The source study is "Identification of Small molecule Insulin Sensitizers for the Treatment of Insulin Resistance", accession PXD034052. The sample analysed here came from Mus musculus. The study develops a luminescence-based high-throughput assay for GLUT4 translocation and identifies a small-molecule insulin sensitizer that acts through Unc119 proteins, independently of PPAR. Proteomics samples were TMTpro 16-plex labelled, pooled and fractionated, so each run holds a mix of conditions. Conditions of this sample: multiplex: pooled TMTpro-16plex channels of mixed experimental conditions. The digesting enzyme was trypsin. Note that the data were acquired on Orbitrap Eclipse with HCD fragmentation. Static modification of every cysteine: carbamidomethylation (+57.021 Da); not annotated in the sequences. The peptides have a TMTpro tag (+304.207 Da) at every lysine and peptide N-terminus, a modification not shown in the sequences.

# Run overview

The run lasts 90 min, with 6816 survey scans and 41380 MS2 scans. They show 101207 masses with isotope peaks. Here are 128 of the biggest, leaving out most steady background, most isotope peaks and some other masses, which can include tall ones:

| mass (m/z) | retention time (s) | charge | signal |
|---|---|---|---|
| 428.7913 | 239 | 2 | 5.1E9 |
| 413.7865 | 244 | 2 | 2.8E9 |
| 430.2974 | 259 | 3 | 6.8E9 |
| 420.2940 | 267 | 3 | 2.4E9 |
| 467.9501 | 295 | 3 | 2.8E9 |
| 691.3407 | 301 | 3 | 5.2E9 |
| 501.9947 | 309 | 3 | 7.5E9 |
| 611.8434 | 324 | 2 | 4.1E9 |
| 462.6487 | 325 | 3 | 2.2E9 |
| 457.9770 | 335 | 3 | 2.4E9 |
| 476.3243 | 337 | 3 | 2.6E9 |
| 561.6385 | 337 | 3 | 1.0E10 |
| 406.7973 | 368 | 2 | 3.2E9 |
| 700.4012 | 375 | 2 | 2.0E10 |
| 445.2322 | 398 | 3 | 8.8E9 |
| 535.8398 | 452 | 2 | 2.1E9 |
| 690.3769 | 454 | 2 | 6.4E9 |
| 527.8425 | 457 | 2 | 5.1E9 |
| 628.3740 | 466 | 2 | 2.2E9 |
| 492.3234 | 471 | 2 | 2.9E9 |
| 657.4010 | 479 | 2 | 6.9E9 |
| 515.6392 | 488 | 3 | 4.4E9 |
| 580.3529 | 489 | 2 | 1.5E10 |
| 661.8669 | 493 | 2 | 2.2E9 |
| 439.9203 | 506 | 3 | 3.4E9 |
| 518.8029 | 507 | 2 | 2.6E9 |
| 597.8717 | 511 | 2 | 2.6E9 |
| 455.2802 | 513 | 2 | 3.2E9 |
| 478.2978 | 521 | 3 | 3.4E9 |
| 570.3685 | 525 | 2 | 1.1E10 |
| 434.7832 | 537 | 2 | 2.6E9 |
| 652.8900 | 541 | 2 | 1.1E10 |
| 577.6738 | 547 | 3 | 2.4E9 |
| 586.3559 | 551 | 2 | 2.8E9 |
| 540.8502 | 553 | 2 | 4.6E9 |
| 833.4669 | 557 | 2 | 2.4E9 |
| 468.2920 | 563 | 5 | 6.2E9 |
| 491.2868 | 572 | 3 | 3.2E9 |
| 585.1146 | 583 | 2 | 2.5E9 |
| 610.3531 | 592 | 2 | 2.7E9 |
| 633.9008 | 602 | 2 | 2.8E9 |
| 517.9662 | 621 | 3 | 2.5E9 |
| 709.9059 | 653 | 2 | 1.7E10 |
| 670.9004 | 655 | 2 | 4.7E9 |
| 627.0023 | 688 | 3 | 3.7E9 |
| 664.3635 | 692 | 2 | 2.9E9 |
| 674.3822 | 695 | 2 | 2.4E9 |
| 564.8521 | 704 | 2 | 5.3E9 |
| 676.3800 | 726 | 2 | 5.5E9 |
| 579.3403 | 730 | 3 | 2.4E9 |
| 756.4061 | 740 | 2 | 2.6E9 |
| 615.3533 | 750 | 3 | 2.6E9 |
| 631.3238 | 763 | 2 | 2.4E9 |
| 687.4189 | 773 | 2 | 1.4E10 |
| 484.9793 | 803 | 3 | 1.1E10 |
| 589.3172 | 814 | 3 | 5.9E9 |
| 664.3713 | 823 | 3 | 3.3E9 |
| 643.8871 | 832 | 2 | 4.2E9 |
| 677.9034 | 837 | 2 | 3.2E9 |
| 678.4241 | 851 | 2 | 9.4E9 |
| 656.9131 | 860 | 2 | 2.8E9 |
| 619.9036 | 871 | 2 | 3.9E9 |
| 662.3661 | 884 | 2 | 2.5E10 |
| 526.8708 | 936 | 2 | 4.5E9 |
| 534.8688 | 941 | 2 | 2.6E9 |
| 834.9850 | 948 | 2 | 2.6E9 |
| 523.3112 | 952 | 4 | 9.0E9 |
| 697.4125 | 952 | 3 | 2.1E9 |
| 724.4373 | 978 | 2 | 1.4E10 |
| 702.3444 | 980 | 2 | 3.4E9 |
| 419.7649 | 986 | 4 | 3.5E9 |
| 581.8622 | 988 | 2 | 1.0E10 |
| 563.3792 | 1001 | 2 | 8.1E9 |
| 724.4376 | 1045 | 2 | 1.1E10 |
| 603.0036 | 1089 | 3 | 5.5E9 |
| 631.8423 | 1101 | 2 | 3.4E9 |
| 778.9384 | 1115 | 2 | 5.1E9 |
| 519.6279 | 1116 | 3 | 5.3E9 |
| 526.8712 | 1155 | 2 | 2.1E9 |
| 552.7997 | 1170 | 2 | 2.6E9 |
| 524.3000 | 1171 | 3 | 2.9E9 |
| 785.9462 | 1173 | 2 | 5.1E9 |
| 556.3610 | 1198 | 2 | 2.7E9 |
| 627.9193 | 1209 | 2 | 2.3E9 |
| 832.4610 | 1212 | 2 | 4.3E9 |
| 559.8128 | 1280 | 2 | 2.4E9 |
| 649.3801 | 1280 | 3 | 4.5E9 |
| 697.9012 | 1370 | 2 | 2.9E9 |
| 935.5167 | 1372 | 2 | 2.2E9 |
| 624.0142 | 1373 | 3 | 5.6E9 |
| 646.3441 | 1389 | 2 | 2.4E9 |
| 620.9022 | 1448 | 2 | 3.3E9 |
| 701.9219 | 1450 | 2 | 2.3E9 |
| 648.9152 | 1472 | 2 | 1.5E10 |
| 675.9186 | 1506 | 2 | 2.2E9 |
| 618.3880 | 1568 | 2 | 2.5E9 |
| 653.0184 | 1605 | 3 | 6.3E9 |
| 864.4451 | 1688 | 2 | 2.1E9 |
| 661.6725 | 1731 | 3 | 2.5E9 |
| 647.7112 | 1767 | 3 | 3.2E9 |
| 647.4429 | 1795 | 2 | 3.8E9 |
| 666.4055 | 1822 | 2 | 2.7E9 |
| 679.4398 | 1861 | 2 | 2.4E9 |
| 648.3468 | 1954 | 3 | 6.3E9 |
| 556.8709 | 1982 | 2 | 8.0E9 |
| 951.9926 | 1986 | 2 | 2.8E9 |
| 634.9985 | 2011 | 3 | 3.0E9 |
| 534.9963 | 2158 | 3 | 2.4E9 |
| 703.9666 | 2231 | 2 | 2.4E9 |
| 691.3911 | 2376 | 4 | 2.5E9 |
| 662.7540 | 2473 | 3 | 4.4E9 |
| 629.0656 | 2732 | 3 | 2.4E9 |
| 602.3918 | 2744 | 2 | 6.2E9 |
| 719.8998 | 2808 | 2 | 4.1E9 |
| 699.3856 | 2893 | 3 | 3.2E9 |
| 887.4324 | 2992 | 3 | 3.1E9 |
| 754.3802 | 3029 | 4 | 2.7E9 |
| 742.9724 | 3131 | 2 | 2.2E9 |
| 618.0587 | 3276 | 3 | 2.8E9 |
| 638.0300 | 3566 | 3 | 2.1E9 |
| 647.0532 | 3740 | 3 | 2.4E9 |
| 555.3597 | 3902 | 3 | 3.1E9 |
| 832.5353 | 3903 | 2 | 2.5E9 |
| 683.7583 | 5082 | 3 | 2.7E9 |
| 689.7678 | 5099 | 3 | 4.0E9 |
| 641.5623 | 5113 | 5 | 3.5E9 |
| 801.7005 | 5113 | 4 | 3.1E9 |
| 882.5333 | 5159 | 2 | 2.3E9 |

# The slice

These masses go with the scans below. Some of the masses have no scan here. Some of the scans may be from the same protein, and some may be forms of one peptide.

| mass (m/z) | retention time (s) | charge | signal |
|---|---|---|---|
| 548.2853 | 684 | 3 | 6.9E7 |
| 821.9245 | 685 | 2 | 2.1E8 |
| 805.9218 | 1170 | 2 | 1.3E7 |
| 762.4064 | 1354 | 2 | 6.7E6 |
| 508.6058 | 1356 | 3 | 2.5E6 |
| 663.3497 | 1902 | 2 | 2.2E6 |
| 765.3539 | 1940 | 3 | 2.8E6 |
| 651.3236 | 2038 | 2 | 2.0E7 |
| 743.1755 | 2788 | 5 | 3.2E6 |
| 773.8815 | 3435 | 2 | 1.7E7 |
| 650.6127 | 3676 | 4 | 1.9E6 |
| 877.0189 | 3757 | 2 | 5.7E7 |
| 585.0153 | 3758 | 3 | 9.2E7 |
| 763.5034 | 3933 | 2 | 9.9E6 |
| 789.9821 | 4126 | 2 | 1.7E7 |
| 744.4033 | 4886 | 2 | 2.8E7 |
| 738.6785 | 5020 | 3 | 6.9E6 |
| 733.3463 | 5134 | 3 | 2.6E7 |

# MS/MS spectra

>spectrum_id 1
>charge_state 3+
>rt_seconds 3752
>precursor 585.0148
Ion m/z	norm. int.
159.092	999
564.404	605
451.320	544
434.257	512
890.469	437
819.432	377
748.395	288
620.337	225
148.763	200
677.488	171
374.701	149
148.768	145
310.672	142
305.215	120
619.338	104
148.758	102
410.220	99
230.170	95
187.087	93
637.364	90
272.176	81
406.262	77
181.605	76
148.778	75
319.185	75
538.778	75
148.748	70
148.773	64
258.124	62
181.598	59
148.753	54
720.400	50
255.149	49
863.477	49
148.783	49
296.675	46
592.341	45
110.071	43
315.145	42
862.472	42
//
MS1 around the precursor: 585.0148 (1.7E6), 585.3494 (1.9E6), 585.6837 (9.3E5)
Interpretation: EWQAAWLLK, firm, 99%
Fragment ions: imm(W) (159.092) | internal AW (258.124) | intact tag (305.215) | internal WQ (315.145) | a1 (406.262) | b1 (434.257) | y1 (451.320) | y2 (564.404) | a2 (592.341) | b2 (620.337) | y3 (677.488) | a3 (720.400) | b3 (748.395) | b4 (819.432) | a5 (862.472) | b5 (890.469)

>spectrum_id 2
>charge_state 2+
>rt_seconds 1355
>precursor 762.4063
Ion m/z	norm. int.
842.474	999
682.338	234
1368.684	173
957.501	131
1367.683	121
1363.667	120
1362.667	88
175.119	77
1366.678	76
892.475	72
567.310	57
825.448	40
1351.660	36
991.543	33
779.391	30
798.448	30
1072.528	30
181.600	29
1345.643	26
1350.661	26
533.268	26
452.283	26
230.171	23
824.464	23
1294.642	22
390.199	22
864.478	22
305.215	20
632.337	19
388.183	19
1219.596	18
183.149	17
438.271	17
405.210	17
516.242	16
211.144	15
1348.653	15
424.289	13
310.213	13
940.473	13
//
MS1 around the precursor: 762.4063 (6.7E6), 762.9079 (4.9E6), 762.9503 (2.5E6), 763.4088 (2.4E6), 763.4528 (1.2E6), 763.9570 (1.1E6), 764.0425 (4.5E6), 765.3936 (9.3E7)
Interpretation: FDDPIVQTER, firm, 99%
Fragment ions: y1 (175.119) | internal PI-CO (183.149) | internal PI (211.144) | intact tag (305.215) | internal PIV (310.213) | y3-NH3 (388.183) | y3 (405.210) | a1 (424.289) | internal PIVQ (438.271) | b1 (452.283) | y4-NH3 (516.242) | y4 (533.268) | b2 (567.310) | y5 (632.337) | b3 (682.338) | b4 (779.391) | y7-H2O (824.464) | y7-NH3 (825.448) | y7 (842.474) | a5 (864.478) | b5 (892.475) | y8-NH3 (940.473) | y8 (957.501) | b6 (991.543) | y9 (1072.528)

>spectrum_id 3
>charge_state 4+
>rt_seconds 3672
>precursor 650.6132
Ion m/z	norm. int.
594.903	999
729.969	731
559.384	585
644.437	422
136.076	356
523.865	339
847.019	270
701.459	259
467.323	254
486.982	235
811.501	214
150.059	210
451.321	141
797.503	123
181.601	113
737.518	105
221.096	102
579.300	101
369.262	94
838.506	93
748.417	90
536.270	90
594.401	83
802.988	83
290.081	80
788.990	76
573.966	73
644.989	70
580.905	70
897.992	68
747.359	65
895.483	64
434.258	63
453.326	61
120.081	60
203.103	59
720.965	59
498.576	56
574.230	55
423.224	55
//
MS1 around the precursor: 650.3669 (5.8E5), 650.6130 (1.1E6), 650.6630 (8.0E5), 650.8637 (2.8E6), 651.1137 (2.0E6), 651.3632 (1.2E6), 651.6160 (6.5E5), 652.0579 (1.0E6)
Interpretation: KPVIAAVNGYALGGGCELAM, firm, 99%
Fragment ions: imm(Y) (136.076) | y1 (150.059) | y2 (221.096) | internal CE (290.081) | b1++ (369.262) | b3++ (467.323) | b4++ (523.865) | b5++ (559.384) | b6++ (594.903) | b7++ (644.437) | b8++ (701.459) | b9-H2O++ (720.965) | b9++ (729.969) | b1 (737.518) | b10-NH3++ (802.988) | b10++ (811.501) | b11-NH3++ (838.506) | b11++ (847.019)

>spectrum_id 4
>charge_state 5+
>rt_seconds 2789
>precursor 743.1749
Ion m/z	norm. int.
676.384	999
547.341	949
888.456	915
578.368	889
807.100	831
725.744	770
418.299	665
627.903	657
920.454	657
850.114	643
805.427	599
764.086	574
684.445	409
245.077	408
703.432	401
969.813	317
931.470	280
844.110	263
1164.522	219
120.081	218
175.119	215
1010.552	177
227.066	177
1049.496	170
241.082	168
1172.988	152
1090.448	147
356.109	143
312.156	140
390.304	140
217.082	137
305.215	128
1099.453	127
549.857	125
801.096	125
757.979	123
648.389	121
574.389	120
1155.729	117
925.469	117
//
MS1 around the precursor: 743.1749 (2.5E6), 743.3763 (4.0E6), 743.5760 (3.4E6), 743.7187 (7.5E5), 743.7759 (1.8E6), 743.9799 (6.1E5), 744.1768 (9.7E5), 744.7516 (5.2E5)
Interpretation: LEEEDEDEEDGERGCTFLVGLIQKHR, firm, 99%
Fragment ions: imm(F) (120.081) | y1 (175.119) | internal ED-CO (217.082) | internal ED-H2O (227.066) | internal ED (245.077) | intact tag (305.215) | a1 (390.304) | b1 (418.299) | b2 (547.341) | y6++ (549.857) | y7++ (578.368) | y8++ (627.903) | a3 (648.389) | b3 (676.384) | y9++ (684.445) | y16+++ (725.744) | y10++ (757.979) | y17+++ (764.086) | b4 (805.427) | y18+++ (807.100) | y19+++ (850.114) | y20+++ (888.456) | b5 (920.454) | y21+++ (931.470) | y22+++ (969.813) | b6 (1049.496) | b16-H2O++ (1090.448) | b16++ (1099.453) | y7 (1155.729) | b7 (1164.522) | b17++ (1172.988)

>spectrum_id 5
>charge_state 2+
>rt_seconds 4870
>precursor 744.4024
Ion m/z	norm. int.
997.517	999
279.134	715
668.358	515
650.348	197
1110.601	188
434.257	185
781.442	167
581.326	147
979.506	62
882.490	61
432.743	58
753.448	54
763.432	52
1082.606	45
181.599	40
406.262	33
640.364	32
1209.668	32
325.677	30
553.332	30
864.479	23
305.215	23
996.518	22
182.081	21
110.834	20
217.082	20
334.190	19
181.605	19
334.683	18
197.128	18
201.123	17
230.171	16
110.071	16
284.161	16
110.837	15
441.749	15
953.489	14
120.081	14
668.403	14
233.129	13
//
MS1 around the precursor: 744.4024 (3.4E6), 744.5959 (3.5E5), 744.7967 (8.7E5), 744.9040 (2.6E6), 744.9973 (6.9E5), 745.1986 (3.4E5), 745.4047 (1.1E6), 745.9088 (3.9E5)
Interpretation: EFSITDLVPY, firm, 99%
Fragment ions: imm(F) (120.081) | y1 (182.081) | internal VP (197.128) | internal SI (201.123) | internal TD (217.082) | y2 (279.134) | intact tag (305.215) | a1 (406.262) | b1 (434.257) | a2 (553.332) | b2 (581.326) | a3 (640.364) | b3-H2O (650.348) | b3 (668.358) | a4 (753.448) | b4-H2O (763.432) | b4 (781.442) | b5-H2O (864.479) | b5 (882.490) | b6-H2O (979.506) | b6 (997.517) | a7 (1082.606) | b7 (1110.601) | b8 (1209.668)

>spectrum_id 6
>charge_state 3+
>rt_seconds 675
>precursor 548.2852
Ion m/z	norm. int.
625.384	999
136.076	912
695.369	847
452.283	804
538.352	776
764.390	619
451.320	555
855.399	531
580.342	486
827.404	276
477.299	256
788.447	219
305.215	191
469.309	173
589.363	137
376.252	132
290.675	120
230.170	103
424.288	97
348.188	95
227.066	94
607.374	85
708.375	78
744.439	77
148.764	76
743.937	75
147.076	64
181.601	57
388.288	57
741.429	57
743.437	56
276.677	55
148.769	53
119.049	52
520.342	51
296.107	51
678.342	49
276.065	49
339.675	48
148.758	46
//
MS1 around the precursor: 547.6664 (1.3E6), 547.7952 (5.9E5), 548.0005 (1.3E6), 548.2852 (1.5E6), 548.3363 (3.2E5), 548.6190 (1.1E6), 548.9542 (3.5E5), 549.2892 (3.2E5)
Interpretation: FQDCYSSK, firm, 99%
Fragment ions: imm(Y) (136.076) | internal DC (276.065) | intact tag (305.215) | a1 (424.288) | y1 (451.320) | b1 (452.283) | y2-H2O (520.342) | y2 (538.352) | b2 (580.342) | y3-H2O (607.374) | y3 (625.384) | b3-NH3 (678.342) | b3 (695.369) | y4 (788.447) | a4 (827.404) | b4 (855.399)

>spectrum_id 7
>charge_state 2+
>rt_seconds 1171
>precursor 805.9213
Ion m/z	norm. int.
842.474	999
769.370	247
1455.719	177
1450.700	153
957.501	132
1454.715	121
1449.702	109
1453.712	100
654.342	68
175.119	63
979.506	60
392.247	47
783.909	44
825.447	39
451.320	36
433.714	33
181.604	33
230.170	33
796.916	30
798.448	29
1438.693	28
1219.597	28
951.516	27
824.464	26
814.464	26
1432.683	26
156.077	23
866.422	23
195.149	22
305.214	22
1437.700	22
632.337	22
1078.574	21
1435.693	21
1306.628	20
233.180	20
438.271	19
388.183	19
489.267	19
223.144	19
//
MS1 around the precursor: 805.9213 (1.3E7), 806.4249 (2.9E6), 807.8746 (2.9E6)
Against scan 2, the neutral mass is about 87.03 Da heavier. Recurring here: that scan's y1, y5, y7 and y8. Shifted by that mass: scan 2's b2 to 654.342 (b3 here), b3 to 769.370 (b4 here), b4 to 866.422 (b5 here), b5 to 979.506 (b6 here), b6 to 1078.574 (b7 here).
Interpretation: SFDDPIVQTER, firm, 99%
Fragment ions: y1 (175.119) | intact tag (305.214) | y3-NH3 (388.183) | b1 (392.247) | internal PIVQ (438.271) | y5 (632.337) | b3 (654.342) | b4 (769.370) | precursor-H2O++ (796.916) | y7-H2O (824.464) | y7-NH3 (825.447) | y7 (842.474) | b5 (866.422) | a6 (951.516) | y8 (957.501) | b6 (979.506) | b7 (1078.574) | y10 (1219.597)

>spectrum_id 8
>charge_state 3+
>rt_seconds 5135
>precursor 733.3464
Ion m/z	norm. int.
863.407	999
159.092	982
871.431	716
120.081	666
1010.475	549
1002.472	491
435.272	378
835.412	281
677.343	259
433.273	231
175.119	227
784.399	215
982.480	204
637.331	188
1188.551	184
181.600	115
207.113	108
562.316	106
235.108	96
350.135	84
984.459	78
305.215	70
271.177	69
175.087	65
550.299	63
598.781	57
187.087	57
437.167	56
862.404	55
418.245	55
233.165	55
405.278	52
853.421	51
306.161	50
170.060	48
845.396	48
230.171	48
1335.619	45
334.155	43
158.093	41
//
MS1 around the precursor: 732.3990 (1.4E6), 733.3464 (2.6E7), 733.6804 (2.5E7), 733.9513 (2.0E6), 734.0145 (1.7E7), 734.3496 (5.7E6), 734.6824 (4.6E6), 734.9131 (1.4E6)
Interpretation: QEDGEFWMSFSDFLR, firm, 99%
Fragment ions: imm(F) (120.081) | y1-NH3 (158.093) | imm(W) (159.092) | y1 (175.119) | internal SF-CO (207.113) | internal SF (235.108) | y2-NH3 (271.177) | intact tag (305.215) | internal FW-CO (306.161) | internal FW (334.155) | internal FSD (350.135) | a1 (405.278) | y3-NH3 (418.245) | b1 (433.273) | y3 (435.272) | internal SFSD (437.167) | y4 (550.299) | b2 (562.316) | y5 (637.331) | b3 (677.343) | y6 (784.399) | a5 (835.412) | b5-H2O (845.396) | y7-H2O (853.421) | b5 (863.407) | y7 (871.431) | a6 (982.480) | y8-H2O (984.459) | y8 (1002.472) | b6 (1010.475) | y9 (1188.551) | y10 (1335.619)

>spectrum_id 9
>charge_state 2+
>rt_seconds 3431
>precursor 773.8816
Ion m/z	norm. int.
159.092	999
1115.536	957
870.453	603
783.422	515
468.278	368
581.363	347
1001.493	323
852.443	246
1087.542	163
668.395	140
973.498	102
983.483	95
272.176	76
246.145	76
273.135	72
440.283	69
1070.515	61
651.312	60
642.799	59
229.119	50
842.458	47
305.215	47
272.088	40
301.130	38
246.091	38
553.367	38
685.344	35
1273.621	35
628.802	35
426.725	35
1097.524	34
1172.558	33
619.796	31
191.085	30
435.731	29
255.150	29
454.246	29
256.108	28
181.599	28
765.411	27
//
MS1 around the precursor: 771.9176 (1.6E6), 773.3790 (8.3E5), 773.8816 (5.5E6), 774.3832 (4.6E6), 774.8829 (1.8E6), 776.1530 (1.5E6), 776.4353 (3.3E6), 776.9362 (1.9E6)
Interpretation: YISDSMNWLN, firm, 99%
Fragment ions: imm(W) (159.092) | y2-NH3 (229.119) | internal MN (246.091) | y2 (246.145) | internal NW-CO (273.135) | internal NW (301.130) | intact tag (305.215) | a1 (440.283) | b1 (468.278) | a2 (553.367) | b2 (581.363) | b3 (668.395) | b4-H2O (765.411) | b4 (783.422) | a5 (842.458) | b5-H2O (852.443) | b5 (870.453) | a6 (973.498) | b6-H2O (983.483) | b6 (1001.493) | a7 (1087.542) | b7-H2O (1097.524) | b7 (1115.536)

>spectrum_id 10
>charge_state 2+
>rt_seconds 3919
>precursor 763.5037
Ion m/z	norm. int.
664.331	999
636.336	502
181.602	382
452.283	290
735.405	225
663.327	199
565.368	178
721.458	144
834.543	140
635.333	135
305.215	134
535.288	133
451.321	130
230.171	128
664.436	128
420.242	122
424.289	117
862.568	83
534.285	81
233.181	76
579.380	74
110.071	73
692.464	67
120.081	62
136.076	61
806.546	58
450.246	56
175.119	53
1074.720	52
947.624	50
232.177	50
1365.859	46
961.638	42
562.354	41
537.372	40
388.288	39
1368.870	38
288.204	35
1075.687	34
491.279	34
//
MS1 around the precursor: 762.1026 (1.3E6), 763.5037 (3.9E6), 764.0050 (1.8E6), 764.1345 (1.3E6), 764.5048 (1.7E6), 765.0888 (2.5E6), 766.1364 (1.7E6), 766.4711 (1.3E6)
Interpretation: FLVGLIQK, firm, 99%
Fragment ions: imm(F) (120.081) | intact tag (305.215) | a1 (424.289) | y1 (451.321) | b1 (452.283) | a2 (537.372) | y2-NH3 (562.354) | b2 (565.368) | y2 (579.380) | b3 (664.436) | y3 (692.464) | b4 (721.458) | a5 (806.546) | b5 (834.543) | y5 (862.568) | b6 (947.624) | y6 (961.638) | y7 (1074.720) | b7 (1075.687)

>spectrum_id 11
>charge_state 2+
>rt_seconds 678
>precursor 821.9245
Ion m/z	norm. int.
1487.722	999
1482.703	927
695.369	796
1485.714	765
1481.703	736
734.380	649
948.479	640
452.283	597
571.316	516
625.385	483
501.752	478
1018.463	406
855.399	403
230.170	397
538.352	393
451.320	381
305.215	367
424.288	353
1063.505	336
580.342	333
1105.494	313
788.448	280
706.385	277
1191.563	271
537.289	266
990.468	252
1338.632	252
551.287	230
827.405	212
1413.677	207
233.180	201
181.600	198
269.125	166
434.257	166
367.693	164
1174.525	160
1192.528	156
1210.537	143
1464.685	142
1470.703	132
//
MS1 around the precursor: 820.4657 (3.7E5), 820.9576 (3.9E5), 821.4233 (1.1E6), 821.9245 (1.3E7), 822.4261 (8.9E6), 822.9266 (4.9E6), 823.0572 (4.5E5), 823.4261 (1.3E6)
Same neutral mass as scan 6, at another charge and at about the same time. Recurring here: scan 6's b1, b2, b3, b4, y1, y2, y3 and y4.
Interpretation: FQDCYSSK, firm, 99%
Fragment ions: intact tag (305.215) | a1 (424.288) | y1 (451.320) | b1 (452.283) | y2 (538.352) | b2 (580.342) | y3 (625.385) | b3 (695.369) | y4 (788.448) | a4 (827.405) | b4 (855.399) | y5 (948.479) | a5 (990.468) | b5 (1018.463) | y6 (1063.505) | b6 (1105.494) | b7-H2O (1174.525) | y7 (1191.563) | b7 (1192.528)

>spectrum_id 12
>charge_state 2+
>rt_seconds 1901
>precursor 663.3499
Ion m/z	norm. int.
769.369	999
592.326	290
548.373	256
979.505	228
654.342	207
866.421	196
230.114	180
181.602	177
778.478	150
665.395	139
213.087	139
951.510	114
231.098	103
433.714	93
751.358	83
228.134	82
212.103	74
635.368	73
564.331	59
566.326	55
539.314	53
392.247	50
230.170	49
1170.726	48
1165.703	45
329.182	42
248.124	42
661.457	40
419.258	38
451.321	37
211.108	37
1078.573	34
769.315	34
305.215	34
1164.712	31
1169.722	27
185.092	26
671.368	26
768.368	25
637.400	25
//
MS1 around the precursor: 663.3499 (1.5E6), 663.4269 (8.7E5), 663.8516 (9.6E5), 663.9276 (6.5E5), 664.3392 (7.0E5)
Relative to scan 7, the neutral mass is about 285.14 Da lighter. Recurring here: scan 7's b1, b3, b4, b5, b6 and b7.
Interpretation: SFDDPIVQT, firm, 99%
Fragment ions: internal DP-CO (185.092) | internal DP (213.087) | internal VQ (228.134) | y2-H2O (230.114) | y2-NH3 (231.098) | y2 (248.124) | intact tag (305.215) | y3-H2O (329.182) | b1 (392.247) | b2 (539.314) | b3 (654.342) | b4-H2O (751.358) | b4 (769.369) | b5 (866.421) | a6 (951.510) | b6 (979.505) | b7 (1078.573)

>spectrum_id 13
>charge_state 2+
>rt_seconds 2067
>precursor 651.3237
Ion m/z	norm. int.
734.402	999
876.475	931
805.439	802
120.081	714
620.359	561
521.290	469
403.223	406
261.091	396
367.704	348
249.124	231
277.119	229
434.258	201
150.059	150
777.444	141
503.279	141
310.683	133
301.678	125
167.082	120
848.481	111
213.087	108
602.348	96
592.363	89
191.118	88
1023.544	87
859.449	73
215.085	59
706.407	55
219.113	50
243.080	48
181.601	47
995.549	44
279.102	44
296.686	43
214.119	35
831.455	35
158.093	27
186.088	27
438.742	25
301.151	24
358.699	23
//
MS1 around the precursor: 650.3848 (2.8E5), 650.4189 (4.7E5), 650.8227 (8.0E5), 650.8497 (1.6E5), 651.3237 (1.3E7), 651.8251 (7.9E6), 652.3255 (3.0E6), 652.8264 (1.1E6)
Interpretation: ESVNAAFEM, firm, 99%
Fragment ions: imm(F) (120.081) | y1 (150.059) | internal NA-CO (158.093) | internal NA (186.088) | internal AF-CO (191.118) | internal VN (214.119) | internal AF (219.113) | internal FE-CO (249.124) | y2-H2O (261.091) | internal FE (277.119) | y2 (279.102) | internal SVN (301.151) | b1 (434.258) | b2-H2O (503.279) | b2 (521.290) | a3 (592.363) | b3-H2O (602.348) | b3 (620.359) | a4 (706.407) | b4 (734.402) | a5 (777.444) | b5 (805.439) | a6 (848.481) | b6-NH3 (859.449) | b6 (876.475) | a7 (995.549) | b7 (1023.544)

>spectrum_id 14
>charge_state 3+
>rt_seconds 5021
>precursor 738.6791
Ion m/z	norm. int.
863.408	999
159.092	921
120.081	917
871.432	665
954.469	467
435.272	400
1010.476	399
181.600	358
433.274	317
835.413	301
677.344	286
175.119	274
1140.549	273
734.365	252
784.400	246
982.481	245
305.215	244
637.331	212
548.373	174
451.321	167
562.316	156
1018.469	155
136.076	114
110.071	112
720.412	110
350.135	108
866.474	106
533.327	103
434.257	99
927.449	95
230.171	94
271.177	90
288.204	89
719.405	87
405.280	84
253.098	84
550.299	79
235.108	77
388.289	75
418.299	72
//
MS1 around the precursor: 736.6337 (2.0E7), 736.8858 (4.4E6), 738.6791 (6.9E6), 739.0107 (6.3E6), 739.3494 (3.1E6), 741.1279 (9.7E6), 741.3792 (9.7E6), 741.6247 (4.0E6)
Compared with scan 8, the neutral mass is about 16.00 Da heavier. The peaks in common include that scan's b5, b6, y1, y3, y4, y5, y6 and y7. Moved by the same mass: that scan's y8 to 1018.469.
Interpretation: QEDGEFWM[Oxidation]SFSDFLR, firm, 99%
Fragment ions: imm(F) (120.081) | imm(W) (159.092) | y1 (175.119) | internal SF (235.108) | y2-NH3 (271.177) | y2 (288.204) | intact tag (305.215) | internal FSD (350.135) | a1 (405.280) | b1 (433.274) | y3 (435.272) | y4 (550.299) | b2 (562.316) | y5 (637.331) | b3 (677.344) | b4 (734.365) | y6 (784.400) | a5 (835.413) | b5 (863.408) | y7 (871.432) | y8-CH4SO (954.469) | a6 (982.481) | b6 (1010.476) | y8 (1018.469) | y9-CH4SO (1140.549)

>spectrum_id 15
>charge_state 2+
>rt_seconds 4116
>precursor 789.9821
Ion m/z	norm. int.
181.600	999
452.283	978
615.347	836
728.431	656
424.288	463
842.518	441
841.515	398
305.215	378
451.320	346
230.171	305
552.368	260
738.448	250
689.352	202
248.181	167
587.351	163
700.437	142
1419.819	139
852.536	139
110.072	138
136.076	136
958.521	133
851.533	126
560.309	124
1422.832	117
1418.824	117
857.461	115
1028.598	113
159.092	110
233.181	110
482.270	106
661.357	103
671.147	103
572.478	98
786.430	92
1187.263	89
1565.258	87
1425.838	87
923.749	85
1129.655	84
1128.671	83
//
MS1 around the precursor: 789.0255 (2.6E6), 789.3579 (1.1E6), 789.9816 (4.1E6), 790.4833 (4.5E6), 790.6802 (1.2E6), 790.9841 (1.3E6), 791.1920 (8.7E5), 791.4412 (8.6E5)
Interpretation: FYILWTK, firm, 99%
Fragment ions: imm(Y) (136.076) | imm(W) (159.092) | intact tag (305.215) | a1 (424.288) | y1 (451.320) | b1 (452.283) | y2 (552.368) | a2 (587.351) | b2 (615.347) | a3 (700.437) | b3 (728.431) | y3 (738.448) | b4 (841.515) | y4 (851.533)

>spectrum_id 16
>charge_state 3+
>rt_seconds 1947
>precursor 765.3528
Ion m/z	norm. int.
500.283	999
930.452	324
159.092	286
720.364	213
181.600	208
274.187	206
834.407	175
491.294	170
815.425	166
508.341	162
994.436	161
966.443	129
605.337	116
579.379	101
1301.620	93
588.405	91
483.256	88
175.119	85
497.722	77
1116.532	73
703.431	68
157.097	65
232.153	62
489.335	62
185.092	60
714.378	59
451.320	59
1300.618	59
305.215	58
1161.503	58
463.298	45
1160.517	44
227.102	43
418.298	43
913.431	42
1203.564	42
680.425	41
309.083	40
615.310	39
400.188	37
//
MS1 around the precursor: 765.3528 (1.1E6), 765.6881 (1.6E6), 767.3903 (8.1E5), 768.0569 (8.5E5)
Interpretation: WNDNCPSWN[Deamidated]TVDPEVR, firm, 99%
Fragment ions: internal PS-CO (157.097) | imm(W) (159.092) | y1 (175.119) | internal PS (185.092) | internal PE (227.102) | y2 (274.187) | intact tag (305.215) | a1 (463.298) | y4-NH3 (483.256) | b1 (491.294) | y4 (500.283) | b2 (605.337) | y5 (615.310) | y6 (714.378) | b3 (720.364) | y7 (815.425) | b4 (834.407) | y8-NH3 (913.431) | y8 (930.452) | a5 (966.443) | b5 (994.436) | y9 (1116.532) | b7-H2O (1160.517) | b7-NH3 (1161.503) | y10 (1203.564) | y11 (1300.618) | y11 isotope (1301.620)

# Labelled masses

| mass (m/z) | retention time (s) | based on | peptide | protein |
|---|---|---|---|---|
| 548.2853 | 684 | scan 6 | FQDCYSSK | Echs1 |
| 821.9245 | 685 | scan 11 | FQDCYSSK | Echs1 |
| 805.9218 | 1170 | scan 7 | SFDDPIVQTER | Hspa4l |
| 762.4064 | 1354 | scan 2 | FDDPIVQTER | Hspa4l |
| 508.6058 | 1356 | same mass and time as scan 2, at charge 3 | FDDPIVQTER | Hspa4l |
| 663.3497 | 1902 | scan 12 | SFDDPIVQT | Hspa4l |
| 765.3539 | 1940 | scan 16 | WNDNCPSWN[Deamidated]TVDPEVR | Capn2 |
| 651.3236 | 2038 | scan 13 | ESVNAAFEM | Echs1 |
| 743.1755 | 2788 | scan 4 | LEEEDEDEEDGERGCTFLVGLIQKHR | Capn2 |
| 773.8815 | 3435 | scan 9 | YISDSMNWLN | Hspa4l |
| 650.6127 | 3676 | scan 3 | KPVIAAVNGYALGGGCELAM | Echs1 |
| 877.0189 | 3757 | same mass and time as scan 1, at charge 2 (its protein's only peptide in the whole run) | EWQAAWLLK | Dera (rests on one peptide) |
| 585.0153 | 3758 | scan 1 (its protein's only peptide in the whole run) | EWQAAWLLK | Dera (rests on one peptide) |
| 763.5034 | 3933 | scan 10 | FLVGLIQK | Capn2 |
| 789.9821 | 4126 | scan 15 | FYILWTK | Capn2 |
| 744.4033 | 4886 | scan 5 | EFSITDLVPY | Hspa4l |
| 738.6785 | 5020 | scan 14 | QEDGEFWM[Oxidation]SFSDFLR | Capn2 |
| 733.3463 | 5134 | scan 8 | QEDGEFWMSFSDFLR | Capn2 |

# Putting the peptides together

- Scans 2, 5, 7, 9 and 12: 5 peptides of Heat shock 70 kDa protein 4L (Hspa4l, P48722). These scans cover residues 74-84, 391-400 and 740-749 of its 838 residues.
- Scans 3, 6, 11 and 13: 3 peptides of Enoyl-CoA hydratase, mitochondrial (Echs1, Q8BH95). These scans cover residues 108-115, 128-147 and 242-250 of its 290 residues.
- Scans 4, 8, 10, 14, 15 and 16: 5 peptides of Calpain-2 catalytic subunit (Capn2, O08529). These scans cover residues 297-312, 319-333, 391-416 and 597-603 of its 700 residues.